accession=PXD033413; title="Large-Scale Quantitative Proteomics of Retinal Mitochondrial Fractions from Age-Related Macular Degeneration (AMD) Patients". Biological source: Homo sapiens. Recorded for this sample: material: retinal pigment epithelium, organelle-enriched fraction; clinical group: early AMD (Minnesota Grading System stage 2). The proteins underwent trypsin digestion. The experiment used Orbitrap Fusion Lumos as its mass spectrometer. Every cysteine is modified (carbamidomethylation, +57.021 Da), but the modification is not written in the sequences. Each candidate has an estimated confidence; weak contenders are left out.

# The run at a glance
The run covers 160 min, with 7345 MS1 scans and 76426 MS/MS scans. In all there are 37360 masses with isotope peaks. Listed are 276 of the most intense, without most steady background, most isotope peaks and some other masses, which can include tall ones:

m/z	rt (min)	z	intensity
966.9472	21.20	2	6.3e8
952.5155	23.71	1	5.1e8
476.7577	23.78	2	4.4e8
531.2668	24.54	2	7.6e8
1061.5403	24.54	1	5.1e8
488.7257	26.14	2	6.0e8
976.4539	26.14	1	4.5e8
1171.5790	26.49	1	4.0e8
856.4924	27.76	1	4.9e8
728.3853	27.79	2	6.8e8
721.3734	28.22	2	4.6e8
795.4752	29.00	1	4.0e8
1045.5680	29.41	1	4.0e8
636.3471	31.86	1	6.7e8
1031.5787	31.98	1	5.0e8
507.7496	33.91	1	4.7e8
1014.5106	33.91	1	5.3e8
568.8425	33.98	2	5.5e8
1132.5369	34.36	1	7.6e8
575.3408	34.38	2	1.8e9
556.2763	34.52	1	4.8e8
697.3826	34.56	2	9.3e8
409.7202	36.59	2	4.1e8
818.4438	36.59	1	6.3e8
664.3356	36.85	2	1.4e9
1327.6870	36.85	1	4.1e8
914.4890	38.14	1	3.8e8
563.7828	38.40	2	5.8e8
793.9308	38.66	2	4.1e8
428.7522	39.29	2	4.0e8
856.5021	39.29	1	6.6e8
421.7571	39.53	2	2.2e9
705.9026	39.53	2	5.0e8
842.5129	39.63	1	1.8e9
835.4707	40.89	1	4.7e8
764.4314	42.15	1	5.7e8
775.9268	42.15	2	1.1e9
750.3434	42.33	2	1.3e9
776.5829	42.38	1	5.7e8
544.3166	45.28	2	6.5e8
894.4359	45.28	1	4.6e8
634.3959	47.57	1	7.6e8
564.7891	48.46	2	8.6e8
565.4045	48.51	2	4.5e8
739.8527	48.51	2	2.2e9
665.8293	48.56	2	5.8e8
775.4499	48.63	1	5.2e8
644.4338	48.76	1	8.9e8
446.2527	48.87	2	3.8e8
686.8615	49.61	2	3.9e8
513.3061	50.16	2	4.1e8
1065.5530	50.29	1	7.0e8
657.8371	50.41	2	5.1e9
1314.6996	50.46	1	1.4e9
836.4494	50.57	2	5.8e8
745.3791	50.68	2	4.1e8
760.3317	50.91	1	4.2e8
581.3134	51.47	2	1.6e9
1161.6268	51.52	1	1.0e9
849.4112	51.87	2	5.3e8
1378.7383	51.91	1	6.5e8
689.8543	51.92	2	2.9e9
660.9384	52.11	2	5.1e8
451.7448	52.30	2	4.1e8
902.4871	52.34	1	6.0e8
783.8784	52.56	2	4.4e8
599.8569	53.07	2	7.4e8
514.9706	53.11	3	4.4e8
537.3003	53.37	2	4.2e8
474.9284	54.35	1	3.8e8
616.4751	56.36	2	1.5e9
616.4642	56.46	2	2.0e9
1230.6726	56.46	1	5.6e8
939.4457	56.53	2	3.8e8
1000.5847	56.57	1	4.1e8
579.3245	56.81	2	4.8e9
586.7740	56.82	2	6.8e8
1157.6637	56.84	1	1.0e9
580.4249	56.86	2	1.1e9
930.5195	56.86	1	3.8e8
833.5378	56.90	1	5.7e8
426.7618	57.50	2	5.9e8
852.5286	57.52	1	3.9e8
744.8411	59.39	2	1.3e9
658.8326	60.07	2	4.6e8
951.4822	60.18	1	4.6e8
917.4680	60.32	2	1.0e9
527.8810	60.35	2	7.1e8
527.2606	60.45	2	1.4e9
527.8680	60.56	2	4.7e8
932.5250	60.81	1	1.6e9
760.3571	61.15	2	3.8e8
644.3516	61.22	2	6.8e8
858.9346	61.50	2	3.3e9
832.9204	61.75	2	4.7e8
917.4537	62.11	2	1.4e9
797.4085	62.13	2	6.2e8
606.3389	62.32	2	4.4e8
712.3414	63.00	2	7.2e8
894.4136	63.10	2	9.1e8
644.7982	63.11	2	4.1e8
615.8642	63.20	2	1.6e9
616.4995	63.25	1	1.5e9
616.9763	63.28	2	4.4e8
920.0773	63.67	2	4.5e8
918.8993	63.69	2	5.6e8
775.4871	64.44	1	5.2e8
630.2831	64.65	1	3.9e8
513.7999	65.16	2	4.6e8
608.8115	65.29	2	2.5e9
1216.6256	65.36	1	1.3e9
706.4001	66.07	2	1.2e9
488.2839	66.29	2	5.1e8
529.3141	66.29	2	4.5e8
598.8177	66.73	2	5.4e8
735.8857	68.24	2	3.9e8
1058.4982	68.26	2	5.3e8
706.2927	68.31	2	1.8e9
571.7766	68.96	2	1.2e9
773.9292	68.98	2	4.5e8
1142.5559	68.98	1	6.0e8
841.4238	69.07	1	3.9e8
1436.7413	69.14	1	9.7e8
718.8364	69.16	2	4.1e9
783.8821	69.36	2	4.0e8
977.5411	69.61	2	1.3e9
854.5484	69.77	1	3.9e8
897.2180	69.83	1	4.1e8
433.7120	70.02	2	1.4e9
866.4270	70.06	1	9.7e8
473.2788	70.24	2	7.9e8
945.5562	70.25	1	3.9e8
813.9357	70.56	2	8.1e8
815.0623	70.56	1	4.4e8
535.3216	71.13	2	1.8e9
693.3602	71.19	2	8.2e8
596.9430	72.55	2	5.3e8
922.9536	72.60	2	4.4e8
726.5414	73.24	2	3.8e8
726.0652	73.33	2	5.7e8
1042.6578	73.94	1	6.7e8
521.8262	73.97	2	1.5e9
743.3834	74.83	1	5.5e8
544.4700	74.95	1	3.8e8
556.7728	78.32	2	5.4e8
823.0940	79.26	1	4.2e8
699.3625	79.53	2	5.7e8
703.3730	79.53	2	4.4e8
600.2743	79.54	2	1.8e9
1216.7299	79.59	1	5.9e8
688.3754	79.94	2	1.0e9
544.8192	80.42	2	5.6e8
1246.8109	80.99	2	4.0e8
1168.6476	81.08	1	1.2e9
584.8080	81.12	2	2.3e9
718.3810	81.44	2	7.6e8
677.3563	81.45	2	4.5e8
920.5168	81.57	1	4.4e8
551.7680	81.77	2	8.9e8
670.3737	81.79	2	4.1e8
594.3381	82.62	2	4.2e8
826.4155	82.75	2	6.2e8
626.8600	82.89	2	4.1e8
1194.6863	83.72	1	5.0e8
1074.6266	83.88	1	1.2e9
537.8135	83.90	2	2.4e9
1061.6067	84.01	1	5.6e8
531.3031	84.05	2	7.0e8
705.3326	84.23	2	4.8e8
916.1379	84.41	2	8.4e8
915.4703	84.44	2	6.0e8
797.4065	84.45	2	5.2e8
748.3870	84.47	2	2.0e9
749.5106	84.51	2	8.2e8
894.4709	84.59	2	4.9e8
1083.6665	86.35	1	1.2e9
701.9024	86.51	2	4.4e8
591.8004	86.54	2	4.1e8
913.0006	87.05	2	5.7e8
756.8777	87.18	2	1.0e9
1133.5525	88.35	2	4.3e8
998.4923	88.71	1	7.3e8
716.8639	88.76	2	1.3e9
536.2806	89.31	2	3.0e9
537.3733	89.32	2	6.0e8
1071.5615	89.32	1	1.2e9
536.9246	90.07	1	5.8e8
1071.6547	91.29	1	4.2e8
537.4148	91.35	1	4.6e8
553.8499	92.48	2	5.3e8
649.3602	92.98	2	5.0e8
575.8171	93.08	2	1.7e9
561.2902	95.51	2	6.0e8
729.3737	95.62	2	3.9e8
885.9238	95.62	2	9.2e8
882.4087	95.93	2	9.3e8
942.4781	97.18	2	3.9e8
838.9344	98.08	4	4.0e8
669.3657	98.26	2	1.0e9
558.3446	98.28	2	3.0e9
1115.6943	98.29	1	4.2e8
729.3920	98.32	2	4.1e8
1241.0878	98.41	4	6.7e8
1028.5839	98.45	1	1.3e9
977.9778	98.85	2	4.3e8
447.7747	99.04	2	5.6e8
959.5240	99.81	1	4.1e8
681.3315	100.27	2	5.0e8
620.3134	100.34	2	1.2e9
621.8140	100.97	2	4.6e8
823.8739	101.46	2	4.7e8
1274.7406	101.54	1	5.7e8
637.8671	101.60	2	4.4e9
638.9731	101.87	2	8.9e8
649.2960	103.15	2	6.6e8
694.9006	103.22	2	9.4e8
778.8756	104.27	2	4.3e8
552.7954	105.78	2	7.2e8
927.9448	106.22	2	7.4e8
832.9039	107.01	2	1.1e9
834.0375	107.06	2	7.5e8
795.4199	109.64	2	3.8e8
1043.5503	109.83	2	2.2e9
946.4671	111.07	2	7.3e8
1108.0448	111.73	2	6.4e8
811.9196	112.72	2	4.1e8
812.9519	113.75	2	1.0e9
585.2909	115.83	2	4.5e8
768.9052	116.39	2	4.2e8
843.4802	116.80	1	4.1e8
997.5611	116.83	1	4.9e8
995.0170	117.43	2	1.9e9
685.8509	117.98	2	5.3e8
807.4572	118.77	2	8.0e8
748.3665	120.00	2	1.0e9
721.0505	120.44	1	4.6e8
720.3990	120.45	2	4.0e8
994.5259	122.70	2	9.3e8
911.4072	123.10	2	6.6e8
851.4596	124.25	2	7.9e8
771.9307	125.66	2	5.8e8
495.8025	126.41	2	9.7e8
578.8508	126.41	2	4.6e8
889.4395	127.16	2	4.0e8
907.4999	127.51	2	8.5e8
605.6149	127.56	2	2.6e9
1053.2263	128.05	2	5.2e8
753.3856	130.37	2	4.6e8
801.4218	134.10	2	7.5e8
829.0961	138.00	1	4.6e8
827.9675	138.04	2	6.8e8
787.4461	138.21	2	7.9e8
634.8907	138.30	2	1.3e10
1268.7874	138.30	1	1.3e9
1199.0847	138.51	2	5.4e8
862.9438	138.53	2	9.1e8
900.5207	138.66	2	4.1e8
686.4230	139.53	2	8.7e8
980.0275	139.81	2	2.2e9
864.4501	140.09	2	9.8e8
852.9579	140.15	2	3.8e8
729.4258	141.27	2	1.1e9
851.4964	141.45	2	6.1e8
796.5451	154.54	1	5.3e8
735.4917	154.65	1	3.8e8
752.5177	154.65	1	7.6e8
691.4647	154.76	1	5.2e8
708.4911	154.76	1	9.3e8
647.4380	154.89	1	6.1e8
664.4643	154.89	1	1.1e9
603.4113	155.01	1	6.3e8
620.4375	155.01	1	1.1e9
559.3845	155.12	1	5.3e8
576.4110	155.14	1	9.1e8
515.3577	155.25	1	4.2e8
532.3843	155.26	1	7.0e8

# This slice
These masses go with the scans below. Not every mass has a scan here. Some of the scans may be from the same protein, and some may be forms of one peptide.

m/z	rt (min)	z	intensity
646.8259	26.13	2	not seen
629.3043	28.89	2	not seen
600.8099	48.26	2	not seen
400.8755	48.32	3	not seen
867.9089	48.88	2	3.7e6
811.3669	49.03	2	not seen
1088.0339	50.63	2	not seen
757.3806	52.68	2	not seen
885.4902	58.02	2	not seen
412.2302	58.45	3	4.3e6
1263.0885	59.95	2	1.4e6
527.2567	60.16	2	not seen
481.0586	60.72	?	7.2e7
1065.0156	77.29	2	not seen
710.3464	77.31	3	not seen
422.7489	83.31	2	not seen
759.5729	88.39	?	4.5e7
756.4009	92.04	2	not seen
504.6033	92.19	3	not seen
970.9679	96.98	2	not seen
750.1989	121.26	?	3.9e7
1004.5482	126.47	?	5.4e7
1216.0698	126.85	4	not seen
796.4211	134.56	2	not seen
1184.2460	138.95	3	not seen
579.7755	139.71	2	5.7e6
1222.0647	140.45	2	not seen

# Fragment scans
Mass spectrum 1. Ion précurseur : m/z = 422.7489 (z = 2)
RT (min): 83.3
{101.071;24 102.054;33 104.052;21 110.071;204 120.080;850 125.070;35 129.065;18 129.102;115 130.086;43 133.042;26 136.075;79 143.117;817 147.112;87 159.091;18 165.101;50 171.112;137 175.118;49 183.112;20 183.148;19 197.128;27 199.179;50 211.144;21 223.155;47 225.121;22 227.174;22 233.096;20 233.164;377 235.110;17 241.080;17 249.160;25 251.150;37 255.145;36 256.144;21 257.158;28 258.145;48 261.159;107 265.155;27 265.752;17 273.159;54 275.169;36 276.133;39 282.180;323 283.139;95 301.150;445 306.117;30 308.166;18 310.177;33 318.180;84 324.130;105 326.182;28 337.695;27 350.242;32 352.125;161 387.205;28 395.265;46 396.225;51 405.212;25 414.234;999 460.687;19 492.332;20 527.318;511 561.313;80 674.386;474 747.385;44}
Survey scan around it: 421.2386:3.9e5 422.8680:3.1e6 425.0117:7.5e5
Rank 1: none found

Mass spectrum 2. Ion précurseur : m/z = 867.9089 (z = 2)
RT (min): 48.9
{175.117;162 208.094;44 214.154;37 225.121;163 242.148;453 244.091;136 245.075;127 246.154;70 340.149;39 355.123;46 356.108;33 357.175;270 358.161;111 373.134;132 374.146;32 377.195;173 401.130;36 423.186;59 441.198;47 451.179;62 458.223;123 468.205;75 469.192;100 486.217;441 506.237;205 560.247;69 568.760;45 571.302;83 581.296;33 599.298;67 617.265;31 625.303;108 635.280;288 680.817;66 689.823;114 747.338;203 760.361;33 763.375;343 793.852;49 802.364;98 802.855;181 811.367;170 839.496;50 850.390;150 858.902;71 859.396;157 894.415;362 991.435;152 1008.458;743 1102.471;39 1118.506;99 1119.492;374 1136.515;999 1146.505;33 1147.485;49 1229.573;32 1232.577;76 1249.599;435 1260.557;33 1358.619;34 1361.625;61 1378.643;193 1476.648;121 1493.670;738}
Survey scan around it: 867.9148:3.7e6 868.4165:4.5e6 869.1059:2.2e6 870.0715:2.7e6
Rank 1: LQDEIQNMKEEMAR [high]
From: Vimentin (VIM, P08670)
What each peak is: y9 1136.52 | y8 1008.46 | y12 1493.67 | b2 242.15 | b4 486.22 | y10 1249.60 | y9-NH3 1119.49 | y7 894.42 | y6 763.38 | y5 635.28 | b3 357.18 | y4 506.24 | y12(2+) 747.34 | y11 1378.64 | y13-NH3(2+) 802.86 | y3 377.20 | y13(2+) 811.37 | b2-NH3 225.12 | y1 175.12 | p-NH3(2+) 859.40 | y8-NH3 991.44 | internal-QD 244.09 | internal-QDE 373.13 | internal-DE 245.08 | a4 458.22 | y12-NH3 1476.65 | y11(2+) 689.82 | internal-DEI 358.16 | y10(2+) 625.30 | b4-NH3 469.19 | y9-H2O 1118.51 | y13-H2O(2+) 802.36 | a5 571.30 | y10-NH3 1232.58 | b4-H2O 468.21 | p-H2O(2+) 858.90 | y2 246.15 | y9-NH3(2+) 560.25 | b5 599.30 | y11-H2O(2+) 680.82 | y11-NH3 1361.63 | internal-QDE-H2O 355.12 | y9(2+) 568.76 | b3-NH3 340.15 | a2 214.15 | b11 1358.62 | b5-H2O 581.30 | internal-QNM 374.15 | b10 1229.57 | y5-H2O 617.27

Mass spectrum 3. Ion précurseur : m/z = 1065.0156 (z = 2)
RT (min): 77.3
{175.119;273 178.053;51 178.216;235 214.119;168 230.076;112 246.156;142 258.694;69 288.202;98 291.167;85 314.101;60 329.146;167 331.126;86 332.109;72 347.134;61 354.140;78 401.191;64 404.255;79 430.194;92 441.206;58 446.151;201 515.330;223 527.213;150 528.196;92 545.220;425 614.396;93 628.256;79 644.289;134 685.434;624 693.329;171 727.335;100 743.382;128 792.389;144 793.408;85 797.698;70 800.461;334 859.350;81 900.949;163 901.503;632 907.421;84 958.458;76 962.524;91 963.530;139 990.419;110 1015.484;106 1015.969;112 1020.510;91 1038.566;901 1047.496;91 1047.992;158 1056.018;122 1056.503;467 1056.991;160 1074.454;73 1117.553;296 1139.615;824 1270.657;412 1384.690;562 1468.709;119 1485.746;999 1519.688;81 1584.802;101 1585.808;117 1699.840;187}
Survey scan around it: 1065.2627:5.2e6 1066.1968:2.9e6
Rank 1: VNDTDVTNMTHTDAVNLLR [high]
From: Tyrosine-protein phosphatase non-receptor type 13 (PTPN13, Q12923)
What each peak is: y13 1485.75 | y9 1038.57 | y10 1139.62 | y8 901.50 | y6 685.43 | y12 1384.69 | p-NH3(2+) 1056.50 | b5 545.22 | y11 1270.66 | y7 800.46 | y1 175.12 | y4 515.33 | internal-NDTD 446.15 | y15 1699.84 | b2 214.12 | b3 329.15 | y16(2+) 900.95 | b5-H2O 527.21 | b6 644.29 | y13(2+) 743.38 | p-H2O(2+) 1056.02 | y13-NH3 1468.71 | y14 13C 1585.81 | internal-ND 230.08 | b9 990.42 | y18(2+) 1015.48 | y14 1584.80 | y2 288.20 | y5 614.40 | b5-NH3 528.20 | b4 430.19 | internal-NDT 331.13 | internal-HTD 354.14 | y17(2+) 958.46 | internal-DTD 332.11

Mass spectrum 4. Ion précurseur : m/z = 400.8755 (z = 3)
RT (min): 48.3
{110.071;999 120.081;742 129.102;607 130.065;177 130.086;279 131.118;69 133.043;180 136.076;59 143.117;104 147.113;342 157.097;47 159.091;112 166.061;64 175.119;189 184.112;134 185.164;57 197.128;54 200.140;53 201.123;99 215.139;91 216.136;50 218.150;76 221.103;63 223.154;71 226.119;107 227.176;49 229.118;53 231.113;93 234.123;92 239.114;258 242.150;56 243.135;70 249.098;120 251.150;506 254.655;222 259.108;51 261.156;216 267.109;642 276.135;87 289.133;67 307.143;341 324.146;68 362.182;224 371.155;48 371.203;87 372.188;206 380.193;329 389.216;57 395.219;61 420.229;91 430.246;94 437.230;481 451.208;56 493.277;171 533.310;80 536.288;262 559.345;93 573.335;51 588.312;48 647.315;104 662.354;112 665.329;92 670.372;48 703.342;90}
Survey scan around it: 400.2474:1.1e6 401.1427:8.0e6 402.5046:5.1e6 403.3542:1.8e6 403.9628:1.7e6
Rank 1: LHWVEFQNK [high]
From: V-type proton ATPase 116 kDa subunit a 1 (ATP6V0A1, Q93050) (or a close relative)
What each peak is: Imm-H 110.07 | Imm-F 120.08 | y1-H2O 129.10 | b2 251.15 | b3 437.23 | y1 147.11 | y1-NH3 130.09 | y2 261.16 | y3-NH3 372.19 | Imm-W 159.09 | y5-H2O 647.32 | internal-VE-CO 201.12 | y3-H2O 371.20 | internal-FQ 276.14 | a2 223.15 | internal-HW 324.15 | y3 389.22 | internal-VE 229.12

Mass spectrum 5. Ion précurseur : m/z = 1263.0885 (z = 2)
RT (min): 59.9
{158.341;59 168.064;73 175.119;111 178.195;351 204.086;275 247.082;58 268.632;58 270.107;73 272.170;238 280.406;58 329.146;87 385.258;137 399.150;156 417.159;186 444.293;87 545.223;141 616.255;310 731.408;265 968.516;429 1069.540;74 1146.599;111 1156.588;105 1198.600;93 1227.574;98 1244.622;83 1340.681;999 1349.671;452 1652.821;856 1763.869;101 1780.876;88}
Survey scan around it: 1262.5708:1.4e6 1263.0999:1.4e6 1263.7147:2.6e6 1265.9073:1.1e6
Rank 1: [Acetyl]-ASSEQAEQPSQPSSTPGSENVLPR [fairly high]
From: Peroxisomal membrane protein PEX14 (PEX14, O75381)
What each peak is: y13 1340.68 | y16 1652.82 | y9 968.52 | b6 616.26 | y2 272.17 | b4 417.16 | b4-H2O 399.15 | b5 545.22 | y3 385.26 | y1 175.12 | y11 1156.59 | y17-NH3 1763.87 | y17 1780.88 | internal-EQA 329.15 | b3-H2O 270.11

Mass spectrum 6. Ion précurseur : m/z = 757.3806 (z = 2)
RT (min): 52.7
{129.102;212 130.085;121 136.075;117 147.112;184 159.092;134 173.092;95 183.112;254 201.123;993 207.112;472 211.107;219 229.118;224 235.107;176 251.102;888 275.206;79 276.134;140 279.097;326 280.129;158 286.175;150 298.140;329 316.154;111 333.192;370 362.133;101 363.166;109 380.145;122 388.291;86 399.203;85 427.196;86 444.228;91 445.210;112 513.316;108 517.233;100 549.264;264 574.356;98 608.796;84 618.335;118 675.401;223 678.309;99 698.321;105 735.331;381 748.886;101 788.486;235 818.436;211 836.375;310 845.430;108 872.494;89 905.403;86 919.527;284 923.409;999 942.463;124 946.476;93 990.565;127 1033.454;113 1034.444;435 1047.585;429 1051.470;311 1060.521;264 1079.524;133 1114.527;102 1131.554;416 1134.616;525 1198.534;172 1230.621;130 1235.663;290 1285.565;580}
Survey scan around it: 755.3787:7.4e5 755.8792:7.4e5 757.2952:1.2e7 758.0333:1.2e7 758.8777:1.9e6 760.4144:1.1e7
Rank 1: DYTSGAMLTGELKK [high]
From: Tryptophan--tRNA ligase, cytoplasmic (WARS1, P23381)
What each peak is: a2 251.10 | y11 1134.62 | y10 1047.59 | b2 279.10 | y12 1235.66 | y8 919.53 | y7 788.49 | y6 675.40 | y1-H2O 129.10 | y1 147.11 | y9 990.57 | b3 380.15 | y1-NH3 130.09 | y12(2+) 618.34 | Imm-Y 136.08 | b3-H2O 362.13 | y5 574.36 | y3 388.29 | y2 275.21

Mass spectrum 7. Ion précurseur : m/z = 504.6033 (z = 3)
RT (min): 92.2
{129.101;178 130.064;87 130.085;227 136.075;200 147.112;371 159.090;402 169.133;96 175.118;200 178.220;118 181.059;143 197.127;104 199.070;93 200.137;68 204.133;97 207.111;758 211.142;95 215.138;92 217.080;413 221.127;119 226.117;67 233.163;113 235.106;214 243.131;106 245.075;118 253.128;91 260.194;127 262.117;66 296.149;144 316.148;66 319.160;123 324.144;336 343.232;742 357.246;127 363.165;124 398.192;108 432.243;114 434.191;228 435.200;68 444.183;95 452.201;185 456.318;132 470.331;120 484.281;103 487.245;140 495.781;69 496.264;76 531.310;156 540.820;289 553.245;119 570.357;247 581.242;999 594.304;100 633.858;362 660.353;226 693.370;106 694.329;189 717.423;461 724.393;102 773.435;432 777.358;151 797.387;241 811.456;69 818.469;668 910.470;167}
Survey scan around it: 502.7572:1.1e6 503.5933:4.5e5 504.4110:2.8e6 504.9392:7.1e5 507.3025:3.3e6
Rank 1: HWQEITFNLPVK [high]
From: Dolichyl pyrophosphate Man9GlcNAc2 alpha-1,3-glucosyltransferase (ALG6, Q9Y672)
What each peak is: b4 581.24 | y3 343.23 | y7 818.47 | y6 717.42 | Imm-W 159.09 | y1 147.11 | b2 324.14 | y5 570.36 | b3-H2O 434.19 | y1-NH3 130.09 | b5 694.33 | b3 452.20 | y1-H2O 129.10 | b6-H2O 777.36 | a2 296.15 | y4 456.32 | internal-TFN 363.17 | a4 553.25 | b6(2+) 398.19 | internal-EI 243.13 | internal-PV 197.13 | internal-PV-CO 169.13 | internal-WQE 444.18 | internal-LP 211.14 | internal-IT 215.14 | internal-FN 262.12
Likely interfering peptide: DEWLRPEDLPIK [z=3] - b2 245.08 | y2 260.19 | y3 357.25 | y4 470.33 | b6 797.39 | y7 811.46

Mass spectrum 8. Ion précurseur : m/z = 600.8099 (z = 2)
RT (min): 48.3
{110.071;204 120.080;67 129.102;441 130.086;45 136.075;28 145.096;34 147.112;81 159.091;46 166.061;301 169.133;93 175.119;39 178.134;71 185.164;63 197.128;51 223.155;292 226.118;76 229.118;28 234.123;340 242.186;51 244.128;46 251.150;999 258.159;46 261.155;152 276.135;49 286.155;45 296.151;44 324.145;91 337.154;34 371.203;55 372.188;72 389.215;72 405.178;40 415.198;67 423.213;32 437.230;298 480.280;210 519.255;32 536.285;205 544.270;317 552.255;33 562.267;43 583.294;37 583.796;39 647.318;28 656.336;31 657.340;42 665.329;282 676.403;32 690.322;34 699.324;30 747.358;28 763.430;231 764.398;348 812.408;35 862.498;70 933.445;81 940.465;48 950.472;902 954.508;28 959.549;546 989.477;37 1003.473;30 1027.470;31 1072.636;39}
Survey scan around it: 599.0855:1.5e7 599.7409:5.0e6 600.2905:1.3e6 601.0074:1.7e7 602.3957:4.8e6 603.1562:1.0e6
The same neutral mass as scan 4, at another charge and at about the same time. The peaks in common include scan 4's b2, b3, y1, y2 and y3.
Rank 1: LHWVEFQNK [high]
From: V-type proton ATPase 116 kDa subunit a 1 (ATP6V0A1, Q93050) (or a close relative)
What each peak is: b2 251.15 | y7 950.47 | y1-H2O 129.10 | y6 764.40 | y8(2+) 544.27 | b3 437.23 | a2 223.16 | y4 536.29 | Imm-H 110.07 | y2 261.16 | internal-HW 324.15 | y1 147.11 | y7-NH3 933.45 | y3-NH3 372.19 | y3 389.22 | internal-WVE 415.20 | Imm-F 120.08 | y3-H2O 371.20 | internal-FQ 276.14 | b7 940.47 | y2-NH3 244.13 | internal-WV-CO 258.16 | Imm-W 159.09 | internal-WV 286.16 | y1-NH3 130.09 | internal-HW-CO 296.15 | internal-WVEF 562.27 | internal-EFQ 405.18 | b6 812.41 | internal-HWVE 552.26 | y4-NH3 519.26 | internal-HWV 423.21 | internal-VE 229.12

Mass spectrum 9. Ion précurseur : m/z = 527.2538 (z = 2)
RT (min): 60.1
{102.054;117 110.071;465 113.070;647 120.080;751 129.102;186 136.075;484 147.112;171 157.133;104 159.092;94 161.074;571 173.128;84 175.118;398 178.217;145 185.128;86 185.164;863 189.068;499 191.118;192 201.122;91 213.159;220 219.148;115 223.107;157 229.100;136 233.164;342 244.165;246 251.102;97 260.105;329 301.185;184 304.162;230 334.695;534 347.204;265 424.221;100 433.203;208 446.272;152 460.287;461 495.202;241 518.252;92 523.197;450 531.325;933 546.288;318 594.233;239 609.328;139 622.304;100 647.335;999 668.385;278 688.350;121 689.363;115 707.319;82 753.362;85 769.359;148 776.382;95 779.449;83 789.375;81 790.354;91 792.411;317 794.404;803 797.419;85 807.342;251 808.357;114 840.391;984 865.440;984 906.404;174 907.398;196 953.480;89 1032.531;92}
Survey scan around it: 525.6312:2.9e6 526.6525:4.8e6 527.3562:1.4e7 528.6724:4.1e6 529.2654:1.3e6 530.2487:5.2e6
Rank 1: GMAFTLEER [high]
From: NADP-dependent malic enzyme, mitochondrial (ME3, Q16798)
What each peak is: y5 647.34 | y7 865.44 | y6 794.40 | Imm-F 120.08 | a2 161.07 | b2 189.07 | y1 175.12 | b3 260.11 | y4 546.29 | y2 304.16 | y3 433.20 | Imm-E 102.05 | y7-H2O(2+) 424.22 | p-H2O(2+) 518.25

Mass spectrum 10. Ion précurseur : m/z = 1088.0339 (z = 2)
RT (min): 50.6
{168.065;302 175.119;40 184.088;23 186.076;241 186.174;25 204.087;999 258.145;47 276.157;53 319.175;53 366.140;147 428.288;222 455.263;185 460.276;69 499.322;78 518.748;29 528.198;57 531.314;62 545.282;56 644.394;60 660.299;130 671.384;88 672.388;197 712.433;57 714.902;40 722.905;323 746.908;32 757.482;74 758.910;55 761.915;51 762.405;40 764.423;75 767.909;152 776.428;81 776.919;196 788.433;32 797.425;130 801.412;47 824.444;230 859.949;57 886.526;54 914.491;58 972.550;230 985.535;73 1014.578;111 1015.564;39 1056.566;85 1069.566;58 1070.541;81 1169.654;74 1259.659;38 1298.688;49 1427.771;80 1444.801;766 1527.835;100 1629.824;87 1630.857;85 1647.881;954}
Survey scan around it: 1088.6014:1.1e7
Rank 1: N[Glycan:HexNAc2Hex2]STKQEILAALEK [fairly high]
From: Prosaposin (PSAP, P07602)
What each peak is: HexNAc oxonium 204.09 | Y1 1647.88 | Y0 1444.80 | Y0(2+) 722.91 | HexNAc-2H2O oxonium 168.07 | HexNAc-H2O oxonium 186.08 | Y1(2+) 824.44 | HexHexNAc oxonium 366.14 | y9 1014.58 | b10 1056.57 | b11 1169.65 | y7 757.48 | b9 985.54 | y4 460.28 | y5 531.31 | y6 644.39 | b8 914.49 | Hex2HexNAc oxonium 528.20 | y8 886.53 | y2 276.16 | b12 1298.69 | b7 801.41 | y2-H2O 258.15

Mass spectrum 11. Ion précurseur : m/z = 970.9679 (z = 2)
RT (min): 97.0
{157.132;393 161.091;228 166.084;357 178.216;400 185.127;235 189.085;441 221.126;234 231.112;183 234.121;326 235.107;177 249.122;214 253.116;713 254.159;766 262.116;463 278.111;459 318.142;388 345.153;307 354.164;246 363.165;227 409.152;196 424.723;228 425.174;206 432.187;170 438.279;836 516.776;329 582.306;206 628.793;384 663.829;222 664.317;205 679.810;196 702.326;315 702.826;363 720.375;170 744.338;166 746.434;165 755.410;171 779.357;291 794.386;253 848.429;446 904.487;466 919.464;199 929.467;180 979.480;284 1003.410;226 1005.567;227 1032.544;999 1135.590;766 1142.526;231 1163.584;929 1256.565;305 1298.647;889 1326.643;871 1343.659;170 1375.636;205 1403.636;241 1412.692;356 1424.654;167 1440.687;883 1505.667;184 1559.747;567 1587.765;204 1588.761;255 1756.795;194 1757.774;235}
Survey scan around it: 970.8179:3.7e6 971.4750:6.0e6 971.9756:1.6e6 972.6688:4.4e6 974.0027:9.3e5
Rank 1: IAPRPPNSAQMYNFTSF [high]
From: Oxysterol-binding protein-related protein 1 (OSBPL1A, Q9BXW6)
What each peak is: b10 1032.54 | b11 1163.58 | a12 1298.65 | b13 1440.69 | b12 1326.64 | b4 438.28 | a11 1135.59 | y2 253.12 | b9 904.49 | a2 157.13 | y1 166.08 | a13 1412.69 | b10(2+) 516.78 | internal-NFT-H2O 345.15 | b14 13C 1588.76 | b14(2+) 794.39 | y3 354.16 | b2 185.13 | internal-NFT 363.17 | b12(2+) 663.83 | b11(2+) 582.31 | internal-YNF 425.17 | b14 1587.77 | internal-MYN 409.15 | y15 1756.80 | y2-H2O 235.11 | b7 746.43

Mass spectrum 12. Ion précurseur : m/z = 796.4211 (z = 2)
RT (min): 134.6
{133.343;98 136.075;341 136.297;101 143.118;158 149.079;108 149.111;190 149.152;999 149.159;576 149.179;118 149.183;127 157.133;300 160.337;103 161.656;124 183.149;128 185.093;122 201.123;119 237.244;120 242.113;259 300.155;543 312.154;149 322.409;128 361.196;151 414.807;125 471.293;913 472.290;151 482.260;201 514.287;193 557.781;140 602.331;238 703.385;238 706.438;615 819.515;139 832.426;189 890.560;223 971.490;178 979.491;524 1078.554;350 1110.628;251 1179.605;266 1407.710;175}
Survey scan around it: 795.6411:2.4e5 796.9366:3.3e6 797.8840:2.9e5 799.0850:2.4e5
Rank 1: AIDLTVFETMPNLK [high]
From: Leucine-rich repeat transmembrane neuronal protein 2 (LRRTM2, O43300)
What each peak is: y4 471.29 | b3 300.16 | y8 979.49 | y9 1078.55 | a2 157.13 | y10 1179.61 | y6 703.39 | y5 602.33 | b5 514.29 | y7 832.43 | y12 1407.71

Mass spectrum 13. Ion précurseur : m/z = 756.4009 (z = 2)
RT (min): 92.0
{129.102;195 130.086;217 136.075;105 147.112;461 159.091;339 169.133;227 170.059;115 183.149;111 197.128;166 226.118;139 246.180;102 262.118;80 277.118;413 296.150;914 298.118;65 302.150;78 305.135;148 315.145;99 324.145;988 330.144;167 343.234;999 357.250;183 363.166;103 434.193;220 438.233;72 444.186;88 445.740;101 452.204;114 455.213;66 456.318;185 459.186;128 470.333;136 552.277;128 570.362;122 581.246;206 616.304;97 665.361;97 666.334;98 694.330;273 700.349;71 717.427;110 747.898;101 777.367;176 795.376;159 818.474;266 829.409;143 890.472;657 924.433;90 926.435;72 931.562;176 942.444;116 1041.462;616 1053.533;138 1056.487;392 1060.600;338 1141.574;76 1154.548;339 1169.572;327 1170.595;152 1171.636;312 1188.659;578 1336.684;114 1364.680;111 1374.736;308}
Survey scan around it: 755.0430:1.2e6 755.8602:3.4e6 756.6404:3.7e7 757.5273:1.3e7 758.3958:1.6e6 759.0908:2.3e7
The same neutral mass as scan 7, at another charge and at about the same time. The peaks in common include that scan's b4, b5, y1, y3, y4, y5, y6 and y7.
Rank 1: HWQEITFNLPVK [high]
From: Dolichyl pyrophosphate Man9GlcNAc2 alpha-1,3-glucosyltransferase (ALG6, Q9Y672)
What each peak is: y3 343.23 | b2 324.15 | a2 296.15 | y10 1188.66 | y1 147.11 | b8 1056.49 | Imm-W 159.09 | y9 1060.60 | b9 1169.57 | y10-NH3 1171.64 | y11 1374.74 | b5 694.33 | y7 818.47 | internal-PV-CO 169.13 | b3-H2O 434.19 | y1-NH3 130.09 | b4 581.25 | y1-H2O 129.10 | y4 456.32 | y8 931.56 | b6-H2O 777.37 | internal-PV 197.13 | b6 795.38 | y5 570.36 | b7 942.44 | b3 452.20 | y6 717.43 | internal-TFN 363.17 | y2 246.18 | internal-WQ 315.15 | a5 666.33 | b7-H2O 924.43 | internal-WQE 444.19 | internal-FN 262.12 | a9 1141.57
Likely interfering peptide: DEWLRPEDLPIK [z=2] - y3 357.25 | y4 470.33 | b7 926.44 | b8 1041.46 | b9 1154.55 | b11 1364.68

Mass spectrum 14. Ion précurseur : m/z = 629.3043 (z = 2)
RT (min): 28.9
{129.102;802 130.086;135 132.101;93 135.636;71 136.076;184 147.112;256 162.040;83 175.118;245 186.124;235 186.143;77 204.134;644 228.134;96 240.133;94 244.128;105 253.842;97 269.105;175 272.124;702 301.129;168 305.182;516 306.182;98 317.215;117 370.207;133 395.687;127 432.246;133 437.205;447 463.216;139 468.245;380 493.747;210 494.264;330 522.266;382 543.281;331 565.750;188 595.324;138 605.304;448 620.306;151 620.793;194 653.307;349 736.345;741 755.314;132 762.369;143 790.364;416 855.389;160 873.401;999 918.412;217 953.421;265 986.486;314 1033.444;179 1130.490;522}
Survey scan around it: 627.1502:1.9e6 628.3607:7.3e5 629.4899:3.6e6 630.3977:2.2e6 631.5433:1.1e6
Rank 1: GDVLHMHYTGK [high]
From: Peptidyl-prolyl cis-trans isomerase FKBP2 (FKBP2, P26885)
What each peak is: y7 873.40 | y1-H2O 129.10 | y6 736.35 | b3 272.12 | y2 204.13 | y3 305.18 | y5 605.30 | y7(2+) 437.21 | b7 790.36 | b5 522.27 | y4 468.25 | b6 653.31 | y9(2+) 543.28 | y8 986.49 | b8 953.42 | y1 147.11 | y2-H2O 186.12 | y8(2+) 493.75 | p-NH3(2+) 620.79 | Imm-Y 136.08 | internal-HM 269.11 | internal-HY 301.13 | y7-H2O 855.39 | p-H2O(2+) 620.31 | a7 762.37 | y1-NH3 130.09 | b7(2+) 395.69 | a3 244.13

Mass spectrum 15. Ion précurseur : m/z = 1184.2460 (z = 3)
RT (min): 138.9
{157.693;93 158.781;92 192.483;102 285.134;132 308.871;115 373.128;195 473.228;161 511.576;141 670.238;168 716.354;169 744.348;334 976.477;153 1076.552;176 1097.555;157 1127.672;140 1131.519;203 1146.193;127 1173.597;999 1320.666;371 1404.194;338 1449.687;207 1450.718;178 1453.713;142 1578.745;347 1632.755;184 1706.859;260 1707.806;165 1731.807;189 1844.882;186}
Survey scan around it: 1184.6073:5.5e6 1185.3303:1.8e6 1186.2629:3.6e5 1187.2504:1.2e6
Rank 1: FSQMLHPIFEEASDVIKEEFPNENQVVFAR [fairly high]
From: Endoplasmic reticulum resident protein 44 (ERP44, Q9BS26)
What each peak is: y10 1173.60 | y11 1320.67 | y13 1578.75 | y24(2+) 1404.19 | b6 744.35 | y14 1706.86 | y12 1449.69 | b15 1731.81 | b16 1844.88 | b14 1632.76 | y9 1076.55 | y12-H2O(2+) 716.35

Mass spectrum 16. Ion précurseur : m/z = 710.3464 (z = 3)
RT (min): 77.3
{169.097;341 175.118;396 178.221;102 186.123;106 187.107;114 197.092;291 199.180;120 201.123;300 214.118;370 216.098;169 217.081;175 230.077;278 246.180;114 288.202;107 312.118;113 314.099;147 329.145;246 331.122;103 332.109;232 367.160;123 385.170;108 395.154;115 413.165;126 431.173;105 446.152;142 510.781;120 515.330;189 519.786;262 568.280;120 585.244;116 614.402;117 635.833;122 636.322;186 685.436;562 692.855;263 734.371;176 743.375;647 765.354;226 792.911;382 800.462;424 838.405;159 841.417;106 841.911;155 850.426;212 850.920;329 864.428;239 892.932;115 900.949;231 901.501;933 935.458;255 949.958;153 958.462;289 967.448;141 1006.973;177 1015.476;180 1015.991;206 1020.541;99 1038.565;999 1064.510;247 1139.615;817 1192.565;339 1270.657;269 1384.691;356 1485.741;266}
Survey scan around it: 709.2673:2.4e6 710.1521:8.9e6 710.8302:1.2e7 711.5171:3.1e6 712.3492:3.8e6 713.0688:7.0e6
Same neutral mass as scan 3, at another charge and at about the same time. The peaks in common include that scan's y10, y11, y12, y13, y13(2+), y16(2+), y17(2+) and y18(2+).
Rank 1: VNDTDVTNMTHTDAVNLLR [high]
From: Tyrosine-protein phosphatase non-receptor type 13 (PTPN13, Q12923)
What each peak is: y9 1038.57 | y8 901.50 | y10 1139.62 | y13(2+) 743.38 | y6 685.44 | y7 800.46 | y1 175.12 | y14(2+) 792.91 | b2 214.12 | y12 1384.69 | y15(2+) 13C 850.92 | internal-VT 201.12 | b2-NH3 197.09 | y17(2+) 958.46 | internal-ND 230.08 | y11 1270.66 | y13 1485.74 | y12(2+) 692.86 | y9(2+) 519.79 | b3 329.15 | internal-DTD 332.11 | y16(2+) 900.95 | y15(2+) 850.43 | y4 515.33 | y18(2+) 1015.48 | y18-NH3(2+) 1006.97 | y13-H2O(2+) 734.37 | internal-DT 217.08 | internal-TN 216.10 | y15-NH3(2+) 841.91 | y17-NH3(2+) 949.96 | internal-DTD-H2O 314.10 | internal-NDTD 446.15 | b4-NH3 413.17 | y11(2+) 635.83 | y9-H2O(2+) 510.78 | y5 614.40 | b3-NH3 312.12 | y2 288.20 | a2 186.12 | y15-H2O(2+) 841.42 | internal-DTDV 431.17 | internal-NDT 331.12

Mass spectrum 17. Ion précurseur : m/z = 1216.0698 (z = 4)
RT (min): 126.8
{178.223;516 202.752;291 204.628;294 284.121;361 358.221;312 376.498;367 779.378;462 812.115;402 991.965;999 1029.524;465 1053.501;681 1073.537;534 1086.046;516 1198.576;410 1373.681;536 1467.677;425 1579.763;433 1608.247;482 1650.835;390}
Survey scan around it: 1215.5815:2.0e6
Rank 1: unknown

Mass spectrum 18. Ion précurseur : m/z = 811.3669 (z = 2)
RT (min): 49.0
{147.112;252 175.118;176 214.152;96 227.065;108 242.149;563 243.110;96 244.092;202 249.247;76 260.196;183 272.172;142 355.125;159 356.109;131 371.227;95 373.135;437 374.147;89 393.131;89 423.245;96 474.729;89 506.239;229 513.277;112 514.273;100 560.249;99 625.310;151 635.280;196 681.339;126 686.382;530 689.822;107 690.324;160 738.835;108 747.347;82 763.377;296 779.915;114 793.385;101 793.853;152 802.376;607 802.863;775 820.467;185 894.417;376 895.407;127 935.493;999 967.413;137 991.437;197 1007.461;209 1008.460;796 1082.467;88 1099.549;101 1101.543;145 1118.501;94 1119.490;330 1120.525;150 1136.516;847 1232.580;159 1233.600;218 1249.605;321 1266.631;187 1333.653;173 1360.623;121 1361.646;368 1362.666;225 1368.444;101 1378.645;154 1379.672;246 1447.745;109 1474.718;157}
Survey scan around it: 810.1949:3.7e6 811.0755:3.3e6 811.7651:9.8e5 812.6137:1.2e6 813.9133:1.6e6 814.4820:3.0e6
Against scan 2, this peptide measures about 113.08 Da lighter. Recurring here: scan 2's y7, y8, y9, y10, y10(2+), y11, y11(2+) and y12(2+). Shifted by that mass: that scan's b3 to 244.09 (b2 here), b4 to 373.14 (b3 here).
Rank 1: QDEIQNMKEEMAR [high]
From: Vimentin (VIM, P08670)
What each peak is: y9 1136.52 | y8 1008.46 | p-NH3(2+) 802.86 | internal-IQ 242.15 | b3 373.14 | y7 894.42 | y9-NH3 1119.49 | y10 1249.61 | y6 763.38 | y4 506.24 | b2 244.09 | y8-NH3 991.44 | y5 635.28 | y1 175.12 | y11(2+) 13C 690.32 | y10-NH3 1232.58 | b3-H2O 355.13 | y11 1378.65 | y10(2+) 625.31 | b3-NH3 356.11 | y11-H2O 1360.62 | y12-NH3(2+) 738.84 | b2-NH3 227.07 | y11(2+) 689.82 | y9-NH3(2+) 560.25 | internal-QN 243.11 | y9-H2O 1118.50 | internal-QNM 374.15 | y12(2+) 747.35

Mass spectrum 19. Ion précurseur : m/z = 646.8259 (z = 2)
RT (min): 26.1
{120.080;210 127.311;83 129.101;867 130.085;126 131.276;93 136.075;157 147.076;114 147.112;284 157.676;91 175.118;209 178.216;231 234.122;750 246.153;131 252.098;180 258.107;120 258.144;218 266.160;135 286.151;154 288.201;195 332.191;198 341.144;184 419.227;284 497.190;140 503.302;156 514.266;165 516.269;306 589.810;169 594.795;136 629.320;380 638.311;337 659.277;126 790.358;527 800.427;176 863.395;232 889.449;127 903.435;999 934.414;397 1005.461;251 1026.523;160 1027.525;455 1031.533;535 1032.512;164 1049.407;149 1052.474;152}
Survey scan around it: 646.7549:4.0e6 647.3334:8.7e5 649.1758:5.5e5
Rank 1: NFKLEQEQEK [high]
From: Oxysterol-binding protein-related protein 1 (OSBPL1A, Q9BXW6)
What each peak is: y7 903.44 | y1-H2O 129.10 | a2 234.12 | y8 1031.53 | y6 790.36 | p-NH3(2+) 638.31 | y8(2+) 516.27 | y1 147.11 | y2-H2O 258.14 | Imm-F 120.08 | y9(2+) 589.81 | b4 503.30 | b7 889.45 | y1-NH3 130.09 | internal-EQ 258.11

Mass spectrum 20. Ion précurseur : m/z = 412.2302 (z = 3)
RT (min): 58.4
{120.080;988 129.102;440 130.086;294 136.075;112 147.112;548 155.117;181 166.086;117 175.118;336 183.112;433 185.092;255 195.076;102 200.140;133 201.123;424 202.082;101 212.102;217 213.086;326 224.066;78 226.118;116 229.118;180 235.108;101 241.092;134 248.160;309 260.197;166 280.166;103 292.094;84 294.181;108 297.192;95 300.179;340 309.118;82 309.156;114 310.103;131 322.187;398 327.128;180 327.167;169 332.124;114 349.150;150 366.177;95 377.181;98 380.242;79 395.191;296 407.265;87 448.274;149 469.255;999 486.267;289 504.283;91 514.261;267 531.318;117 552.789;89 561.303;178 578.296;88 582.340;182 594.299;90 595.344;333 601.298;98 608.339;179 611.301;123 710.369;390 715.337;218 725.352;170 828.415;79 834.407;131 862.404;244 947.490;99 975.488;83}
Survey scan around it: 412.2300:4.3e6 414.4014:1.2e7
Rank 1: LDREISNFLK [high]
From: Oxysterol-binding protein-related protein 1 (OSBPL1A, Q9BXW6)
What each peak is: Imm-F 120.08 | y1 147.11 | y1-H2O 129.10 | a2 201.12 | y1-NH3 130.09 | a4 486.27 | b4 514.26 | b2 229.12 | y5 608.34 | y9(2+) 561.30 | y2 260.20 | internal-SNF 349.15 | a8 947.49 | y4-NH3 504.28 | y9-NH3(2+) 552.79 | y3 407.27 | b8 975.49 | b7 828.42

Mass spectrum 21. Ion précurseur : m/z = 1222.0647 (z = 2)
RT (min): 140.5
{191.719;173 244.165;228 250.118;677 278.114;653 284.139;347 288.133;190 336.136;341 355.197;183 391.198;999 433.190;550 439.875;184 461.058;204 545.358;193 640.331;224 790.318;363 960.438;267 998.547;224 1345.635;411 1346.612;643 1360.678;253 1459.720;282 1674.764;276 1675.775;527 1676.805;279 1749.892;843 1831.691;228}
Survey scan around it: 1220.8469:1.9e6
Rank 1: NYISQYSEIAIQMMMHMQPK [fairly high]
From: Prosaposin (PSAP, P07602)
What each peak is: b3 391.20 | a2 250.12 | b2 278.11 | y14 13C 1675.78 | y11 1345.64 | y14 1674.76 | y2 244.17 | y5 640.33 | y3-NH3 355.20

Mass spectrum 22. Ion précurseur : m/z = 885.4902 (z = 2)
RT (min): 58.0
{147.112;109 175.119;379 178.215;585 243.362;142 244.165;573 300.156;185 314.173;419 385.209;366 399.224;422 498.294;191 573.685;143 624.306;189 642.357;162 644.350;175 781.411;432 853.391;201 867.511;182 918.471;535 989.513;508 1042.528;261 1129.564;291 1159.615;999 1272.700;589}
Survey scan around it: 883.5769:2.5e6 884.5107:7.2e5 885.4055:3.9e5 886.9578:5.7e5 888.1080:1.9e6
Rank 1: VVDAILGLAHHGNGQLR [high]
From: Probable cysteine--tRNA ligase, mitochondrial (CARS2, Q9HA77)
What each peak is: y11 1159.62 | y12 1272.70 | y8 918.47 | y9 989.51 | y7 781.41 | internal-VDAI 399.22 | b3 314.17 | y1 175.12 | b4 385.21 | b5 498.29 | internal-DAI 300.16 | y6 644.35

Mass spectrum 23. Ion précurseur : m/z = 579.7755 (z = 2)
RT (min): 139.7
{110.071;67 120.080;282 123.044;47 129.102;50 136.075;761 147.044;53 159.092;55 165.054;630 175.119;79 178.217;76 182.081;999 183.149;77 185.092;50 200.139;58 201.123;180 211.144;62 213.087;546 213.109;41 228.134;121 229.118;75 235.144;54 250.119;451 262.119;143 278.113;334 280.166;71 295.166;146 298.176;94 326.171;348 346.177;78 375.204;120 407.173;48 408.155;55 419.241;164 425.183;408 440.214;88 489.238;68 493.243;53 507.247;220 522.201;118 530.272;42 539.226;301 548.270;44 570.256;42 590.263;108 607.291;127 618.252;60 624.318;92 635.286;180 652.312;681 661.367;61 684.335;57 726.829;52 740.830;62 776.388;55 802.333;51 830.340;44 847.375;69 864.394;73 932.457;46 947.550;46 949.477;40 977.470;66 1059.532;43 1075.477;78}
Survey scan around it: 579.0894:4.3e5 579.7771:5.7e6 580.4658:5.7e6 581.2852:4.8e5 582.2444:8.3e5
Rank 1: NYFNLPDIY [high]
From: Oxysterol-binding protein-related protein 1 (OSBPL1A, Q9BXW6)
What each peak is: y1 182.08 | Imm-Y 136.08 | b5 652.31 | internal-PD 213.09 | a2 250.12 | b3 425.18 | internal-LPD 326.17 | b2 278.11 | b4 539.23 | Imm-F 120.08 | y4 507.25 | internal-DI-CO 201.12 | b5-NH3 635.29 | y2 295.17 | internal-FN 262.12 | internal-NL 228.13 | internal-FNL 375.20 | b4-NH3 522.20 | a5 624.32 | internal-NLPD 440.21 | internal-LP-CO 183.15 | internal-DI 229.12 | b7 864.39 | b7-NH3 847.38 | y4-H2O 489.24 | b8 977.47 | internal-LP 211.14 | internal-NL-CO 200.14 | b3-NH3 408.16 | internal-PD-CO 185.09 | b3-H2O 407.17 | a8 949.48

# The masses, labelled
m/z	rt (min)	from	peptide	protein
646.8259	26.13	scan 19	NFKLEQEQEK	OSBPL1A
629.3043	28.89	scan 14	GDVLHMHYTGK	FKBP2
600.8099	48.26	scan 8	LHWVEFQNK	ATP6V0A1 (or a close relative)
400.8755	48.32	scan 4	LHWVEFQNK	ATP6V0A1 (or a close relative)
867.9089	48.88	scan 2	LQDEIQNMKEEMAR	VIM
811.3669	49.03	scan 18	QDEIQNMKEEMAR	VIM
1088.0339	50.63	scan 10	N[Glycan:HexNAc2Hex2]STKQEILAALEK	PSAP
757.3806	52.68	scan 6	DYTSGAMLTGELKK	WARS1
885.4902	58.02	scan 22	VVDAILGLAHHGNGQLR	CARS2
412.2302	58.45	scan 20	LDREISNFLK	OSBPL1A
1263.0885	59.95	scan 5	[Acetyl]-ASSEQAEQPSQPSSTPGSENVLPR	PEX14
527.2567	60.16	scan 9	GMAFTLEER	ME3
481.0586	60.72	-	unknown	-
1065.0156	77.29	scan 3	VNDTDVTNMTHTDAVNLLR	PTPN13
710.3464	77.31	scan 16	VNDTDVTNMTHTDAVNLLR	PTPN13
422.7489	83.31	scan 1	unknown	-
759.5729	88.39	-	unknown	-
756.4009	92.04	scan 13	HWQEITFNLPVK	ALG6
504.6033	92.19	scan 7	HWQEITFNLPVK	ALG6
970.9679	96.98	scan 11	IAPRPPNSAQMYNFTSF	OSBPL1A
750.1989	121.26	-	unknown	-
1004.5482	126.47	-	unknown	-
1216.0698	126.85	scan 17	unknown	-
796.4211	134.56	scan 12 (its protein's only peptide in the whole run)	AIDLTVFETMPNLK	LRRTM2 (rests on one peptide)
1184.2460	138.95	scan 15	FSQMLHPIFEEASDVIKEEFPNENQVVFAR	ERP44
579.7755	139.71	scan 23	NYFNLPDIY	OSBPL1A
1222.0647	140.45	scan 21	NYISQYSEIAIQMMMHMQPK	PSAP

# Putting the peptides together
- Scans 2 and 18: 2 peptides of Vimentin (VIM, P08670). These scans cover residues 365-378 of its 466 residues.
- Scans 10 and 21: 2 peptides of Prosaposin (PSAP, P07602). These scans cover residues 243-262 and 426-438 of its 524 residues.
- Scans 11, 19, 20 and 23: 4 peptides of Oxysterol-binding protein-related protein 1 (OSBPL1A, Q9BXW6). These scans cover residues 373-382, 430-439, 836-852 and 942-950 of its 950 residues.